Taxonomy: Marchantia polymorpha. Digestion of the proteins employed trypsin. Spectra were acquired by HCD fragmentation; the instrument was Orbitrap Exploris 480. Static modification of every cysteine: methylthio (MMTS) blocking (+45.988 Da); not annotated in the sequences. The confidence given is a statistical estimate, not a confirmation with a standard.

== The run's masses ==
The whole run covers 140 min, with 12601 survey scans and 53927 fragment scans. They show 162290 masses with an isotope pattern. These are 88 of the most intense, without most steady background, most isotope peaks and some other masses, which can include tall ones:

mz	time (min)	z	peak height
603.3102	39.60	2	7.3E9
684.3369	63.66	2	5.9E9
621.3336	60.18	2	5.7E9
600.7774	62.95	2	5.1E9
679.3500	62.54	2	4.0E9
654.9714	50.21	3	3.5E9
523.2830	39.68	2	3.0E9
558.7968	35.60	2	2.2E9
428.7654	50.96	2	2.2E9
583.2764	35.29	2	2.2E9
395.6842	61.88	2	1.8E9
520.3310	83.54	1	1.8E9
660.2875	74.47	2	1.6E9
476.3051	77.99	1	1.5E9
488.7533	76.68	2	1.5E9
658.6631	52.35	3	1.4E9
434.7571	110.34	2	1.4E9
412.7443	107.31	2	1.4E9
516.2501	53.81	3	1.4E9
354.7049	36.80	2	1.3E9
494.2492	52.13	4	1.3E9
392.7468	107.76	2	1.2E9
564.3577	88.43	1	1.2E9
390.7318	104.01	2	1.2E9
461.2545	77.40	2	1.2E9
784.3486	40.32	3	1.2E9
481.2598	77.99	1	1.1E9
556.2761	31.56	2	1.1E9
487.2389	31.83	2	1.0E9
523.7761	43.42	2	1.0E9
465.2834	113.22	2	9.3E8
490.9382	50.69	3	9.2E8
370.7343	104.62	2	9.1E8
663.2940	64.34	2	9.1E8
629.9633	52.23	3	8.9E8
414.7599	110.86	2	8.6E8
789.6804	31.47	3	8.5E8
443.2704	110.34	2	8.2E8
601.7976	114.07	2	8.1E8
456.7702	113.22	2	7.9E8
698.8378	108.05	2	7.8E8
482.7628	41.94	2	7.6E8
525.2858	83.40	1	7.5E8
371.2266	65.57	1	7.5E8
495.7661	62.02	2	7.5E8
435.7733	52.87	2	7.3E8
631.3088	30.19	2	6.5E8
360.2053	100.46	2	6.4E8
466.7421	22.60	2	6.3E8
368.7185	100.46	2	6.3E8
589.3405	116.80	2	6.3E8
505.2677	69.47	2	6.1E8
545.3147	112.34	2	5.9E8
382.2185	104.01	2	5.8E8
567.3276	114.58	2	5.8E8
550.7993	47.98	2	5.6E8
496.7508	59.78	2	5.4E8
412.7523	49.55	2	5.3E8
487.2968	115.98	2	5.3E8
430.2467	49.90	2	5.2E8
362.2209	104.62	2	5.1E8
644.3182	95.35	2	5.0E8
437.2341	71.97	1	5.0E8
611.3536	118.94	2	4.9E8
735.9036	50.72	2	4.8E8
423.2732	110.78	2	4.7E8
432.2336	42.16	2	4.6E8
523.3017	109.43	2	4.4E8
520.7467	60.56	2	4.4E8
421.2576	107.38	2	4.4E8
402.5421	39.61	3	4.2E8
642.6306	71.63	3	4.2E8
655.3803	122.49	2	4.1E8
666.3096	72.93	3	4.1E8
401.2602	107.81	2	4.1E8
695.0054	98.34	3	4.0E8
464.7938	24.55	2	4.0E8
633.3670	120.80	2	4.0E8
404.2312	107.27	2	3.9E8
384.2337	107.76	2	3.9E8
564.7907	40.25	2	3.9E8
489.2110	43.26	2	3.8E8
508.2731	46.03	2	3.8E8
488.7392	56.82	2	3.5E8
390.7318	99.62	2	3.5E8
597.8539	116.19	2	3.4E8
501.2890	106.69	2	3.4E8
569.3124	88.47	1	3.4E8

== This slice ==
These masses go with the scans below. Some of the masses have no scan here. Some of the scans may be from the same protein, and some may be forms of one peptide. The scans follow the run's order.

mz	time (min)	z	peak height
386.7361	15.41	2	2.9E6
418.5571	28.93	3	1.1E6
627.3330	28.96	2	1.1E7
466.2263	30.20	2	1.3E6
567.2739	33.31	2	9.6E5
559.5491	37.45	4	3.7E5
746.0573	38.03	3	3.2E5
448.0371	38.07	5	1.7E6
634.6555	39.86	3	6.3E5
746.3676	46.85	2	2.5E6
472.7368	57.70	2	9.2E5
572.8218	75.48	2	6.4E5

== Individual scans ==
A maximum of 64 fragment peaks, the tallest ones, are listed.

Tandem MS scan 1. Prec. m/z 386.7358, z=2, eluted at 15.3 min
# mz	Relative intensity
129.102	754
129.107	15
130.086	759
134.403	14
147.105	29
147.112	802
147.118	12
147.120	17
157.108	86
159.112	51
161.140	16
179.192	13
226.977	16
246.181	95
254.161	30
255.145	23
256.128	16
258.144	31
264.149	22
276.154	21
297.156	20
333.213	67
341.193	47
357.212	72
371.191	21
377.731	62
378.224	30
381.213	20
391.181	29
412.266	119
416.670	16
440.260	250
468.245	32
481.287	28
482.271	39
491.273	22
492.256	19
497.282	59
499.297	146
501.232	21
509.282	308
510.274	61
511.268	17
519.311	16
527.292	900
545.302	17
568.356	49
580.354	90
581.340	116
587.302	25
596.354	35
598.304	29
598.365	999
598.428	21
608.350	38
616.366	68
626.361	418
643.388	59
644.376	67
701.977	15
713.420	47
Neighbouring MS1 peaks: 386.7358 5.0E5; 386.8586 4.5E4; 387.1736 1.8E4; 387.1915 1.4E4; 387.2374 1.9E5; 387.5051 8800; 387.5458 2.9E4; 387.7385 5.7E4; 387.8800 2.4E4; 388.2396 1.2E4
Call: RPSVSVK
Match confidence: 99%
Other candidates: -
Fragment matches: {"129.102": "y(1)-H2O", "130.086": "y(1)-NH3", "147.112": "y(1)", "246.181": "y(2)", "254.161": "b(2)", "255.145": "b(5)-H2O^2", "264.149": "b(5)^2", "333.213": "y(3)", "341.193": "b(3)", "371.191": "PSVS internal", "377.731": "p-H2O^2", "378.224": "p-NH3^2", "412.266": "a(4)", "440.260": "b(4)", "499.297": "a(5)", "509.282": "b(5)-H2O", "519.311": "y(5)", "527.292": "b(5)", "598.365": "a(6)", "608.350": "b(6)-H2O", "616.366": "y(6)", "626.361": "b(6)"}

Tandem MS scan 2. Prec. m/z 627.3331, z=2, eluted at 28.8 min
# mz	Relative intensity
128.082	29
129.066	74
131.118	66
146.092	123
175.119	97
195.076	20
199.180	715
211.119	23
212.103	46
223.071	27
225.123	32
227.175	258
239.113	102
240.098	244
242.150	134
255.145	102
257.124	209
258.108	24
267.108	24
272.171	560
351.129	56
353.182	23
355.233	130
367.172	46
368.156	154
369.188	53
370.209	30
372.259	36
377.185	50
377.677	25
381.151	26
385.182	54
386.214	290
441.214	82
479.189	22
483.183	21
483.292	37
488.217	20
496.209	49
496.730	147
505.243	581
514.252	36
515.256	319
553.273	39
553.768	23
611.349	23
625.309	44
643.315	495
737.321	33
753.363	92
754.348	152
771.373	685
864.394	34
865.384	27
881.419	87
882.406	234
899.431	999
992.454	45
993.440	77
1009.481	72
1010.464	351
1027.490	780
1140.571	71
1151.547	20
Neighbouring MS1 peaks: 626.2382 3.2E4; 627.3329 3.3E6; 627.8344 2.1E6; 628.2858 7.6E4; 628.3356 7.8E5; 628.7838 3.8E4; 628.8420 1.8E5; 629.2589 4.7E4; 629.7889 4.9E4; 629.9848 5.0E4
Call: LLQQQQENPR
Match confidence: 99%
Other candidates: -
Fragment matches: {"175.119": "y(1)", "199.180": "a(2)", "212.103": "NP internal", "227.175": "b(2)", "240.098": "QE-H2O internal", "242.150": "LQ internal", "255.145": "y(2)-NH3", "257.124": "QQ internal", "258.108": "QE internal", "272.171": "y(2)", "355.233": "b(3)", "369.188": "y(3)-NH3", "370.209": "LQQ internal", "377.185": "y(6)-H2O^2", "377.677": "y(6)-NH3^2", "385.182": "QQQ internal", "386.214": "y(3)", "441.214": "y(7)-H2O^2", "483.292": "b(4)", "505.243": "y(8)-H2O^2", "514.252": "y(8)^2", "515.256": "y(4)", "611.349": "b(5)", "625.309": "y(5)-H2O", "643.315": "y(5)", "753.363": "y(6)-H2O", "754.348": "y(6)-NH3", "771.373": "y(6)", "881.419": "y(7)-H2O", "882.406": "y(7)-NH3", "899.431": "y(7)", "1009.481": "y(8)-H2O", "1010.464": "y(8)-NH3", "1027.490": "y(8)", "1140.571": "y(9)"}

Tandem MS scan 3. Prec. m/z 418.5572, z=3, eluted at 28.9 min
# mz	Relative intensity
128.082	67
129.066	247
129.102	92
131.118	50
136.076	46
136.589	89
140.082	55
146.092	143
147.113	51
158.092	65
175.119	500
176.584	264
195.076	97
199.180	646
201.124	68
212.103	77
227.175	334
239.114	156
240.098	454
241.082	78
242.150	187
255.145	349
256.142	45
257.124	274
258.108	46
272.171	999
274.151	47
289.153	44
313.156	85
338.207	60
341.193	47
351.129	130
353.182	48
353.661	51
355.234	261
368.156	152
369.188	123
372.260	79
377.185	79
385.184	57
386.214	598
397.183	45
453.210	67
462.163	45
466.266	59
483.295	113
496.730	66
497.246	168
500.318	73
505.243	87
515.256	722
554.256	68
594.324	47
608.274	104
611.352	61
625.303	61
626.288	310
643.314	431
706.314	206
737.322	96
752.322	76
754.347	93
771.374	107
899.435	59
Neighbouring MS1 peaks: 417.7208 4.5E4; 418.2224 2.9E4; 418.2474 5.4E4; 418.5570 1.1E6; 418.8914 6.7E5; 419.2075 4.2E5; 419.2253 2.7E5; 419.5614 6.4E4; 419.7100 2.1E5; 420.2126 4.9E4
Same neutral mass as scan 2, at another charge and at about the same time. Recurring here: scan 2's b(5), y(1), y(2), y(3), y(4), y(5), y(6) and y(7).
Call: LLQQQQENPR
Match confidence: 99%
Other candidates: -
Fragment matches: {"136.589": "y(2)^2", "158.092": "y(1)-NH3", "175.119": "y(1)", "199.180": "a(2)", "212.103": "NP internal", "227.175": "b(2)", "240.098": "QE-H2O internal", "242.150": "LQ internal", "255.145": "y(2)-NH3", "257.124": "QQ internal", "258.108": "QE internal", "272.171": "y(2)", "313.156": "y(5)-H2O^2", "338.207": "b(3)-NH3", "355.234": "b(3)", "369.188": "y(3)-NH3", "377.185": "y(6)-H2O^2", "385.184": "QQQ internal", "386.214": "y(3)", "466.266": "b(4)-NH3", "483.295": "b(4)", "497.246": "y(4)-H2O", "505.243": "y(8)-H2O^2", "515.256": "y(4)", "594.324": "b(5)-NH3", "611.352": "b(5)", "625.303": "y(5)-H2O", "626.288": "y(5)-NH3", "643.314": "y(5)", "754.347": "y(6)-NH3", "771.374": "y(6)", "899.435": "y(7)"}

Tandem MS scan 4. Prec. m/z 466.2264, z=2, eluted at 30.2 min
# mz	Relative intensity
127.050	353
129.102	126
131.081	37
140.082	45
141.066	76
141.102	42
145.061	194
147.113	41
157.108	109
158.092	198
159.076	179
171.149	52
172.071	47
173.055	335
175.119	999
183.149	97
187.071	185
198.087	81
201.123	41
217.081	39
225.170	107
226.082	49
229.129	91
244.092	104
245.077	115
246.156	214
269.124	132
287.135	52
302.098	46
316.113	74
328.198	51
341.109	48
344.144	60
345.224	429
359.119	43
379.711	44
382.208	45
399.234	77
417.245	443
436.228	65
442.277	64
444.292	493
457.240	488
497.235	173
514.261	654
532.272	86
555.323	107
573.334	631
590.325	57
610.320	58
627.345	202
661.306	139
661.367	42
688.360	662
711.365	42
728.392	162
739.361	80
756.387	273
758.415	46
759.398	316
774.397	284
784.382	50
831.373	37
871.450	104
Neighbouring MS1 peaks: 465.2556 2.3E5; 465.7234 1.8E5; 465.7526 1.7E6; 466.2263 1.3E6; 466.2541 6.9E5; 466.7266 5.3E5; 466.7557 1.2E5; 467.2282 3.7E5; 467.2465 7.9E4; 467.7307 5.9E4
Call: GDADEVVAR
Match confidence: 99%
Other candidates: -
Fragment matches: {"145.061": "a(2)", "157.108": "y(1)-H2O", "158.092": "y(1)-NH3", "159.076": "DA-CO internal", "173.055": "b(2)", "175.119": "y(1)", "187.071": "DA internal", "217.081": "DE-CO internal", "226.082": "b(3)-H2O", "229.129": "y(2)-NH3", "244.092": "b(3)", "245.077": "DE internal", "246.156": "y(2)", "302.098": "DAD internal", "316.113": "ADE internal", "328.198": "y(3)-NH3", "341.109": "b(4)-H2O", "344.144": "DEV internal", "345.224": "y(3)", "359.119": "b(4)", "444.292": "y(4)", "555.323": "y(5)-H2O", "573.334": "y(5)", "688.360": "y(6)", "759.398": "y(7)"}

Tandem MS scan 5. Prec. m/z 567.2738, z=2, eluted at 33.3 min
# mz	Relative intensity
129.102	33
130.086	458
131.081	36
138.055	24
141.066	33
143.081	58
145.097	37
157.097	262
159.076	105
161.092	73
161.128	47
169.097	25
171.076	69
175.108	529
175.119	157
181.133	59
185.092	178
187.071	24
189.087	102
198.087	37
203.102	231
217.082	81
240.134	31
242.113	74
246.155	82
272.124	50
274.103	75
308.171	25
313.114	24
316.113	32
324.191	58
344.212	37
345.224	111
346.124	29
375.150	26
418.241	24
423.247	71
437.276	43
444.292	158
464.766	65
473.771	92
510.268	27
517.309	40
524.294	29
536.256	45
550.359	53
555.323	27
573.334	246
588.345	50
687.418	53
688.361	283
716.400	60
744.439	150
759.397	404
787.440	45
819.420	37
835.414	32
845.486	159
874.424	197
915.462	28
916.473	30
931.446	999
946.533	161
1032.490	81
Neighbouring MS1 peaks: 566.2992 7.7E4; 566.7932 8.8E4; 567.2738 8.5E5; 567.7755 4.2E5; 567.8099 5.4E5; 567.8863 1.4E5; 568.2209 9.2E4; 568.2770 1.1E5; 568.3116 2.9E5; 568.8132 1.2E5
Relative to scan 4, the neutral mass is about 202.09 Da heavier. Recurring here: that scan's y(1), y(2), y(3), y(4), y(5), y(6) and y(7). Shifted by that mass: scan 4's b(2) to 375.150 (b(4) here).
Call: TTGDADEVVAR
Match confidence: 99%
Other candidates: -
Fragment matches: {"131.081": "TG-CO internal", "141.066": "TG-H2O internal", "159.076": "TG internal", "175.108": "a(2)", "175.119": "y(1)", "185.092": "b(2)-H2O", "187.071": "DA internal", "203.102": "b(2)", "242.113": "b(3)-H2O", "246.155": "y(2)", "274.103": "TGD internal", "316.113": "ADE internal", "345.224": "y(3)", "375.150": "b(4)", "444.292": "y(4)", "555.323": "y(5)-H2O", "573.334": "y(5)", "688.361": "y(6)", "759.397": "y(7)", "874.424": "y(8)", "931.446": "y(9)", "1032.490": "y(10)"}

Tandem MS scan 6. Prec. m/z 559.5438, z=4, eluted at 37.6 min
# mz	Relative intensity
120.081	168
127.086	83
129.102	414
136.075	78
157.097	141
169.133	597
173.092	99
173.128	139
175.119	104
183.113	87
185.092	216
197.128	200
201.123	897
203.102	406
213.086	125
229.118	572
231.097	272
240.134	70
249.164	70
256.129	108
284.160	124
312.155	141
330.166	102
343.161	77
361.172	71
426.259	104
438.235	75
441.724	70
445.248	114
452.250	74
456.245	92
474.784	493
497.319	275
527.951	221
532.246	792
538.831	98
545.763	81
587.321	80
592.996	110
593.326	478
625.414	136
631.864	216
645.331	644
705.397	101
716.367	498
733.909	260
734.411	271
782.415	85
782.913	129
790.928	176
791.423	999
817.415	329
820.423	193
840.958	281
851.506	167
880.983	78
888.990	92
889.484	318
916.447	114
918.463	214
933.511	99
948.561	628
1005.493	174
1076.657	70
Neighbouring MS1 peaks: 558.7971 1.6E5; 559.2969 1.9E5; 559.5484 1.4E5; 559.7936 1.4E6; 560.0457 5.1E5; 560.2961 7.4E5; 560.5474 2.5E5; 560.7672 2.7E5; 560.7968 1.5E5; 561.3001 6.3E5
Call: VETEPVNGFGEKPPEKPKPR
Match confidence: 90%
Other candidates: -
Fragment matches: {"120.081": "Imm-F", "175.119": "y(1)", "201.123": "a(2)", "229.118": "b(2)", "249.164": "y(4)^2", "312.155": "b(3)-H2O", "330.166": "b(3)", "426.259": "y(7)^2", "452.250": "EKPP internal", "474.784": "y(8)^2", "497.319": "y(4)", "538.831": "y(9)^2", "592.996": "y(16)^3", "625.414": "y(5)", "631.864": "y(11)^2", "705.397": "y(12)^2", "733.909": "y(13)^2", "734.411": "y(13)^2 iso1", "782.415": "y(14)-NH3^2", "782.913": "y(14)-NH3^2 iso1", "790.928": "y(14)^2", "851.506": "y(7)", "888.990": "y(16)^2", "918.463": "b(17)^2", "948.561": "y(8)", "1076.657": "y(9)"}

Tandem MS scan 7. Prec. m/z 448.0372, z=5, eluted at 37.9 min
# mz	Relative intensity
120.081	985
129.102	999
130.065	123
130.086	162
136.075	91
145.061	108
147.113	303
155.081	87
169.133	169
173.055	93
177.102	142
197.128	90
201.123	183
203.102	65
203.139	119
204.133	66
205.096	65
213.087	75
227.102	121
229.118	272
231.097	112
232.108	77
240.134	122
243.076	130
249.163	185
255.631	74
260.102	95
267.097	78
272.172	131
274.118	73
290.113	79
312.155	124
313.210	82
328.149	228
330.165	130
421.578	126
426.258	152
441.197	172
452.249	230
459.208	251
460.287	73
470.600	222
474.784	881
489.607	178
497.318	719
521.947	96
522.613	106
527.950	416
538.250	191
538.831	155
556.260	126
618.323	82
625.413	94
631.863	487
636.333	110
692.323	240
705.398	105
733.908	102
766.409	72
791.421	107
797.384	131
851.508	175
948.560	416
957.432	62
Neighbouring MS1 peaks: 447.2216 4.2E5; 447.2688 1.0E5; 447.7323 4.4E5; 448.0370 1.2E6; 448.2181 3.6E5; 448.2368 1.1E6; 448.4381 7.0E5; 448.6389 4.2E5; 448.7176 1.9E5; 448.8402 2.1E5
Compared with scan 6, this peptide measures about 1.00 Da heavier. Shared peaks include scan 6's y(7), y(7)^2, y(8), y(8)^2, y(9)^2, y(11)^2, y(12)^2 and y(13)^2. Moved by the same mass, divided by the ion's charge: that scan's y(14)^2 to 791.421.
Call: VETEPVN[Deamidated]GFGEKPPEKPKPR
Match confidence: 90%
Other candidates: -
Fragment matches: {"120.081": "Imm-F", "145.061": "N[Deamidated]G-CO internal", "169.133": "PV-CO internal", "173.055": "N[Deamidated]G internal", "177.102": "GF-CO internal", "197.128": "PV internal", "201.123": "a(2)", "203.102": "ET-CO internal", "205.096": "GF internal", "213.087": "ET-H2O internal", "227.102": "EP internal", "229.118": "b(2)", "231.097": "ET internal", "249.163": "y(4)^2", "272.172": "y(2)", "312.155": "b(3)-H2O", "313.210": "y(5)^2", "328.149": "TEP internal", "330.165": "b(3)", "421.578": "y(11)^3", "426.258": "y(7)^2", "441.197": "b(4)-H2O", "452.249": "EKPP internal", "459.208": "b(4)", "470.600": "y(12)^3", "474.784": "y(8)^2", "489.607": "y(13)^3", "497.318": "y(4)", "527.950": "y(14)^3", "538.250": "b(5)-H2O", "538.831": "y(9)^2", "556.260": "b(5)", "625.413": "y(5)", "631.863": "y(11)^2", "636.333": "y(17)^3", "705.398": "y(12)^2", "733.908": "y(13)^2", "791.421": "y(14)^2", "851.508": "y(7)", "948.560": "y(8)"}

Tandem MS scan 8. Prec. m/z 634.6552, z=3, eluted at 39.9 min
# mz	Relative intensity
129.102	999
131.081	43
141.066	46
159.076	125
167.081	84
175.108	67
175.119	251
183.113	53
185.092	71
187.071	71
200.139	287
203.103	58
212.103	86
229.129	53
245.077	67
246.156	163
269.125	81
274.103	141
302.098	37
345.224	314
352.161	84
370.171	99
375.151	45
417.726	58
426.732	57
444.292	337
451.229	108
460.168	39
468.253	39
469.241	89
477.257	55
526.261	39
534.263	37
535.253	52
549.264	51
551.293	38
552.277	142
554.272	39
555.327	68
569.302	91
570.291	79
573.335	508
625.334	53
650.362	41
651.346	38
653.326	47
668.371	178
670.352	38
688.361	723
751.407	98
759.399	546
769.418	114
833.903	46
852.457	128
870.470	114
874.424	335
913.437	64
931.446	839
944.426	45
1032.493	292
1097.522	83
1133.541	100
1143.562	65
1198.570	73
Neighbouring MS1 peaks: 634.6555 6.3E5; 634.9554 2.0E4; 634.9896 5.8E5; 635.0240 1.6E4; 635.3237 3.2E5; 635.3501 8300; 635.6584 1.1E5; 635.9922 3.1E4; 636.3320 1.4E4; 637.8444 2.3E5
Compared with scan 5, the neutral mass is about 768.41 Da heavier. The peaks in common include scan 5's y(3), y(4), y(5), y(6), y(7), y(8), y(9) and y(10). Shifted by that mass: that scan's b(4) to 1143.562 (b(12) here).
Call: AKPNGTVTTTGDADEVVAR
Match confidence: 95%
Other candidates: -
Fragment matches: {"131.081": "GT-CO internal", "141.066": "GT-H2O internal", "159.076": "GT internal", "175.108": "TT-CO internal", "175.119": "y(1)", "183.113": "b(2)-NH3", "185.092": "TT-H2O internal", "187.071": "DA internal", "200.139": "b(2)", "203.103": "TT internal", "212.103": "PN internal", "229.129": "y(2)-NH3", "245.077": "DE internal", "246.156": "y(2)", "269.125": "PNG internal", "274.103": "TGD internal", "302.098": "DAD internal", "345.224": "y(3)", "370.171": "PNGT internal", "375.151": "TTGD internal", "426.732": "b(9)-H2O^2", "444.292": "y(4)", "451.229": "b(5)-NH3", "468.253": "b(5)", "469.241": "PNGTV internal", "477.257": "b(10)-H2O^2", "551.293": "b(6)-H2O", "552.277": "b(6)-NH3", "555.327": "y(5)-H2O", "569.302": "b(6)", "570.291": "PNGTVT internal", "573.335": "y(5)", "650.362": "b(7)-H2O", "651.346": "b(7)-NH3", "668.371": "b(7)", "670.352": "y(6)-H2O", "688.361": "y(6)", "751.407": "b(8)-H2O", "759.399": "y(7)", "769.418": "b(8)", "852.457": "b(9)-H2O", "870.470": "b(9)", "874.424": "y(8)", "913.437": "y(9)-H2O", "931.446": "y(9)", "1032.493": "y(10)", "1133.541": "y(11)", "1143.562": "b(12)"}

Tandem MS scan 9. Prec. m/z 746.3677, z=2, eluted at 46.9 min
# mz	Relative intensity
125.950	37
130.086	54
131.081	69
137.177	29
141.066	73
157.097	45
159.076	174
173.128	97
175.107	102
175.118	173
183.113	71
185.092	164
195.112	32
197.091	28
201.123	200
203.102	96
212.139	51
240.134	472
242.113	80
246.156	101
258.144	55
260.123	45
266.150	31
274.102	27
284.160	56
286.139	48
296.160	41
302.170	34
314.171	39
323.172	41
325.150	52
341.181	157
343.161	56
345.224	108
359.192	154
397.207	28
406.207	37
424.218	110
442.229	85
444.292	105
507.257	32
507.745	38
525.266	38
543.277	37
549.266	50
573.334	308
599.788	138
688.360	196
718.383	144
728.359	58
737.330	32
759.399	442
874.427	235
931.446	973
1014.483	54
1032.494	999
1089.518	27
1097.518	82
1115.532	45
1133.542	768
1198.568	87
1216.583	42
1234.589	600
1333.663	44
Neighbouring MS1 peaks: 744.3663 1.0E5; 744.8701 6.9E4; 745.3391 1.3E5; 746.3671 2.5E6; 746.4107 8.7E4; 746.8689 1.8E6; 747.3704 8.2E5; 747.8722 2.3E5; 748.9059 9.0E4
Compared with scan 5, this peptide measures about 358.19 Da heavier. Recurring here: that scan's y(3), y(4), y(5), y(6), y(7), y(8), y(9) and y(10).
Call: GTVTTTGDADEVVAR
Match confidence: 99%
Other candidates: -
Fragment matches: {"131.081": "a(2)", "141.066": "b(2)-H2O", "159.076": "b(2)", "173.128": "TV-CO internal", "175.107": "TT-CO internal", "175.118": "y(1)", "183.113": "TV-H2O internal", "185.092": "TT-H2O internal", "201.123": "TV internal", "203.102": "TT internal", "240.134": "b(3)-H2O", "242.113": "TTG-H2O internal", "246.156": "y(2)", "258.144": "b(3)", "260.123": "TTG internal", "274.102": "TGD internal", "284.160": "TVT-H2O internal", "302.170": "TVT internal", "341.181": "b(4)-H2O", "345.224": "y(3)", "359.192": "b(4)", "442.229": "b(5)-H2O", "444.292": "y(4)", "507.745": "y(10)-H2O^2", "543.277": "b(6)-H2O", "573.334": "y(5)", "688.360": "y(6)", "759.399": "y(7)", "874.427": "y(8)", "931.446": "y(9)", "1014.483": "y(10)-H2O", "1032.494": "y(10)", "1115.532": "y(11)-H2O", "1133.542": "y(11)", "1216.583": "y(12)-H2O", "1234.589": "y(12)", "1333.663": "y(13)"}

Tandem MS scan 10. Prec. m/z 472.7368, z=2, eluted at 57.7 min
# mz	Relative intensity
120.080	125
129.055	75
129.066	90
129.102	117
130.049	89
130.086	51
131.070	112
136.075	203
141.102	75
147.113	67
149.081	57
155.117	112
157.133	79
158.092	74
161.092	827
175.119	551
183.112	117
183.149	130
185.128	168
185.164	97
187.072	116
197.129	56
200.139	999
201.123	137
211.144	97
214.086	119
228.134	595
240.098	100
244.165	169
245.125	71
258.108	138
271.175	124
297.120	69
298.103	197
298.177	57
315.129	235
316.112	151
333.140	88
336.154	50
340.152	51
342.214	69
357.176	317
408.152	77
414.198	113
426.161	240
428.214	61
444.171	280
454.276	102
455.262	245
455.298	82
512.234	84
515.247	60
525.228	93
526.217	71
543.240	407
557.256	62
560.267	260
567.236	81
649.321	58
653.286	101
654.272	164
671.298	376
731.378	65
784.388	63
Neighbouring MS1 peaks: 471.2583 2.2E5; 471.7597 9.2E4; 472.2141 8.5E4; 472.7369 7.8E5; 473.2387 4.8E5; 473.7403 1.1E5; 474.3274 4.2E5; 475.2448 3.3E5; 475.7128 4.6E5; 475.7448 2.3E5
Call: NIEGEQIAA
Match confidence: 99%
Other candidates: -
Fragment matches: {"157.133": "IA-CO internal", "161.092": "y(2)", "185.128": "IA internal", "187.072": "EG internal", "200.139": "a(2)", "228.134": "b(2)", "240.098": "EQ-H2O internal", "258.108": "EQ internal", "297.120": "GEQ-H2O internal", "298.103": "EGE-H2O internal", "315.129": "GEQ internal", "316.112": "EGE internal", "340.152": "b(3)-NH3", "357.176": "b(3)", "414.198": "b(4)", "428.214": "GEQI internal", "444.171": "EGEQ internal", "515.247": "a(5)", "525.228": "b(5)-H2O", "526.217": "b(5)-NH3", "543.240": "b(5)", "653.286": "b(6)-H2O", "654.272": "b(6)-NH3", "671.298": "b(6)", "784.388": "b(7)"}

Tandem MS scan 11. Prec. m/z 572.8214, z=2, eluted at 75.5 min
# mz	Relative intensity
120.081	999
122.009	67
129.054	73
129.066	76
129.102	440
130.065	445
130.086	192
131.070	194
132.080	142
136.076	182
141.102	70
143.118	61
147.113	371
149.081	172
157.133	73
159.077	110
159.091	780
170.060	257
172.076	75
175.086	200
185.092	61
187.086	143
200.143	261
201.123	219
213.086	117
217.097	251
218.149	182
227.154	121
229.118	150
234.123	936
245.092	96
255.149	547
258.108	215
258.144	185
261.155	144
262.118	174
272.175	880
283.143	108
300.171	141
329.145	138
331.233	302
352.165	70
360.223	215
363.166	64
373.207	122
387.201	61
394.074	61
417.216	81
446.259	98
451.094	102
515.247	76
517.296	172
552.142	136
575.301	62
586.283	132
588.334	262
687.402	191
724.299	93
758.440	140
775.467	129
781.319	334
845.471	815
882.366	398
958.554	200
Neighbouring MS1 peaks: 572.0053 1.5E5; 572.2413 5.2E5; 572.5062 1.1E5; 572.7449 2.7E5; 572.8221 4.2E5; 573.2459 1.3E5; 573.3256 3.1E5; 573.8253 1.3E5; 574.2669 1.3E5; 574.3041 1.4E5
Call: WLSAVAGEAIK
Match confidence: 98%
Other candidates: -
Fragment matches: {"129.102": "y(1)-H2O", "130.086": "y(1)-NH3", "147.113": "y(1)", "159.091": "Imm-W", "258.108": "AGE internal", "258.144": "SAV internal", "272.175": "a(2)", "300.171": "b(2)", "329.145": "AGEA internal", "331.233": "y(3)", "387.201": "b(3)", "517.296": "y(5)", "588.334": "y(6)", "687.402": "y(7)", "758.440": "y(8)", "845.471": "y(9)", "958.554": "y(10)"}

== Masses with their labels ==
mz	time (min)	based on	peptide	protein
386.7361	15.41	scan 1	RPSVSVK	Protein kinase domain-containing protein (A0AAF6B1J6)
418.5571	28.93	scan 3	LLQQQQENPR	Protein kinase domain-containing protein (A0AAF6B1J6)
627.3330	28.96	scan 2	LLQQQQENPR	Protein kinase domain-containing protein (A0AAF6B1J6)
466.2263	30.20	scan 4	GDADEVVAR	Protein kinase domain-containing protein (A0AAF6B1J6)
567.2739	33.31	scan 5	TTGDADEVVAR	Protein kinase domain-containing protein (A0AAF6B1J6)
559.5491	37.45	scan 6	VETEPVNGFGEKPPEKPKPR	Protein kinase domain-containing protein (A0AAF6B1J6)
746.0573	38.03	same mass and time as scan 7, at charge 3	VETEPVN[Deamidated]GFGEKPPEKPKPR	Protein kinase domain-containing protein (A0AAF6B1J6)
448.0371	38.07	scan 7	VETEPVN[Deamidated]GFGEKPPEKPKPR	Protein kinase domain-containing protein (A0AAF6B1J6)
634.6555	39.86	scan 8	AKPNGTVTTTGDADEVVAR	Protein kinase domain-containing protein (A0AAF6B1J6)
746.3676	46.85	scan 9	GTVTTTGDADEVVAR	Protein kinase domain-containing protein (A0AAF6B1J6)
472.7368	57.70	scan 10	NIEGEQIAA	Protein kinase domain-containing protein (A0AAF6B1J6)
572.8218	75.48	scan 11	WLSAVAGEAIK	Protein kinase domain-containing protein (A0AAF6B1J6)

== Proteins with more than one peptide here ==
- Scans 1, 2, 3, 4, 5, 6, 7, 8, 9, 10 and 11: 9 peptides of Protein kinase domain-containing protein (Mp_3g16650, A0AAF6B1J6). These scans cover residues 38-83, 88-97, 104-112 and 117-127 of its 848 residues.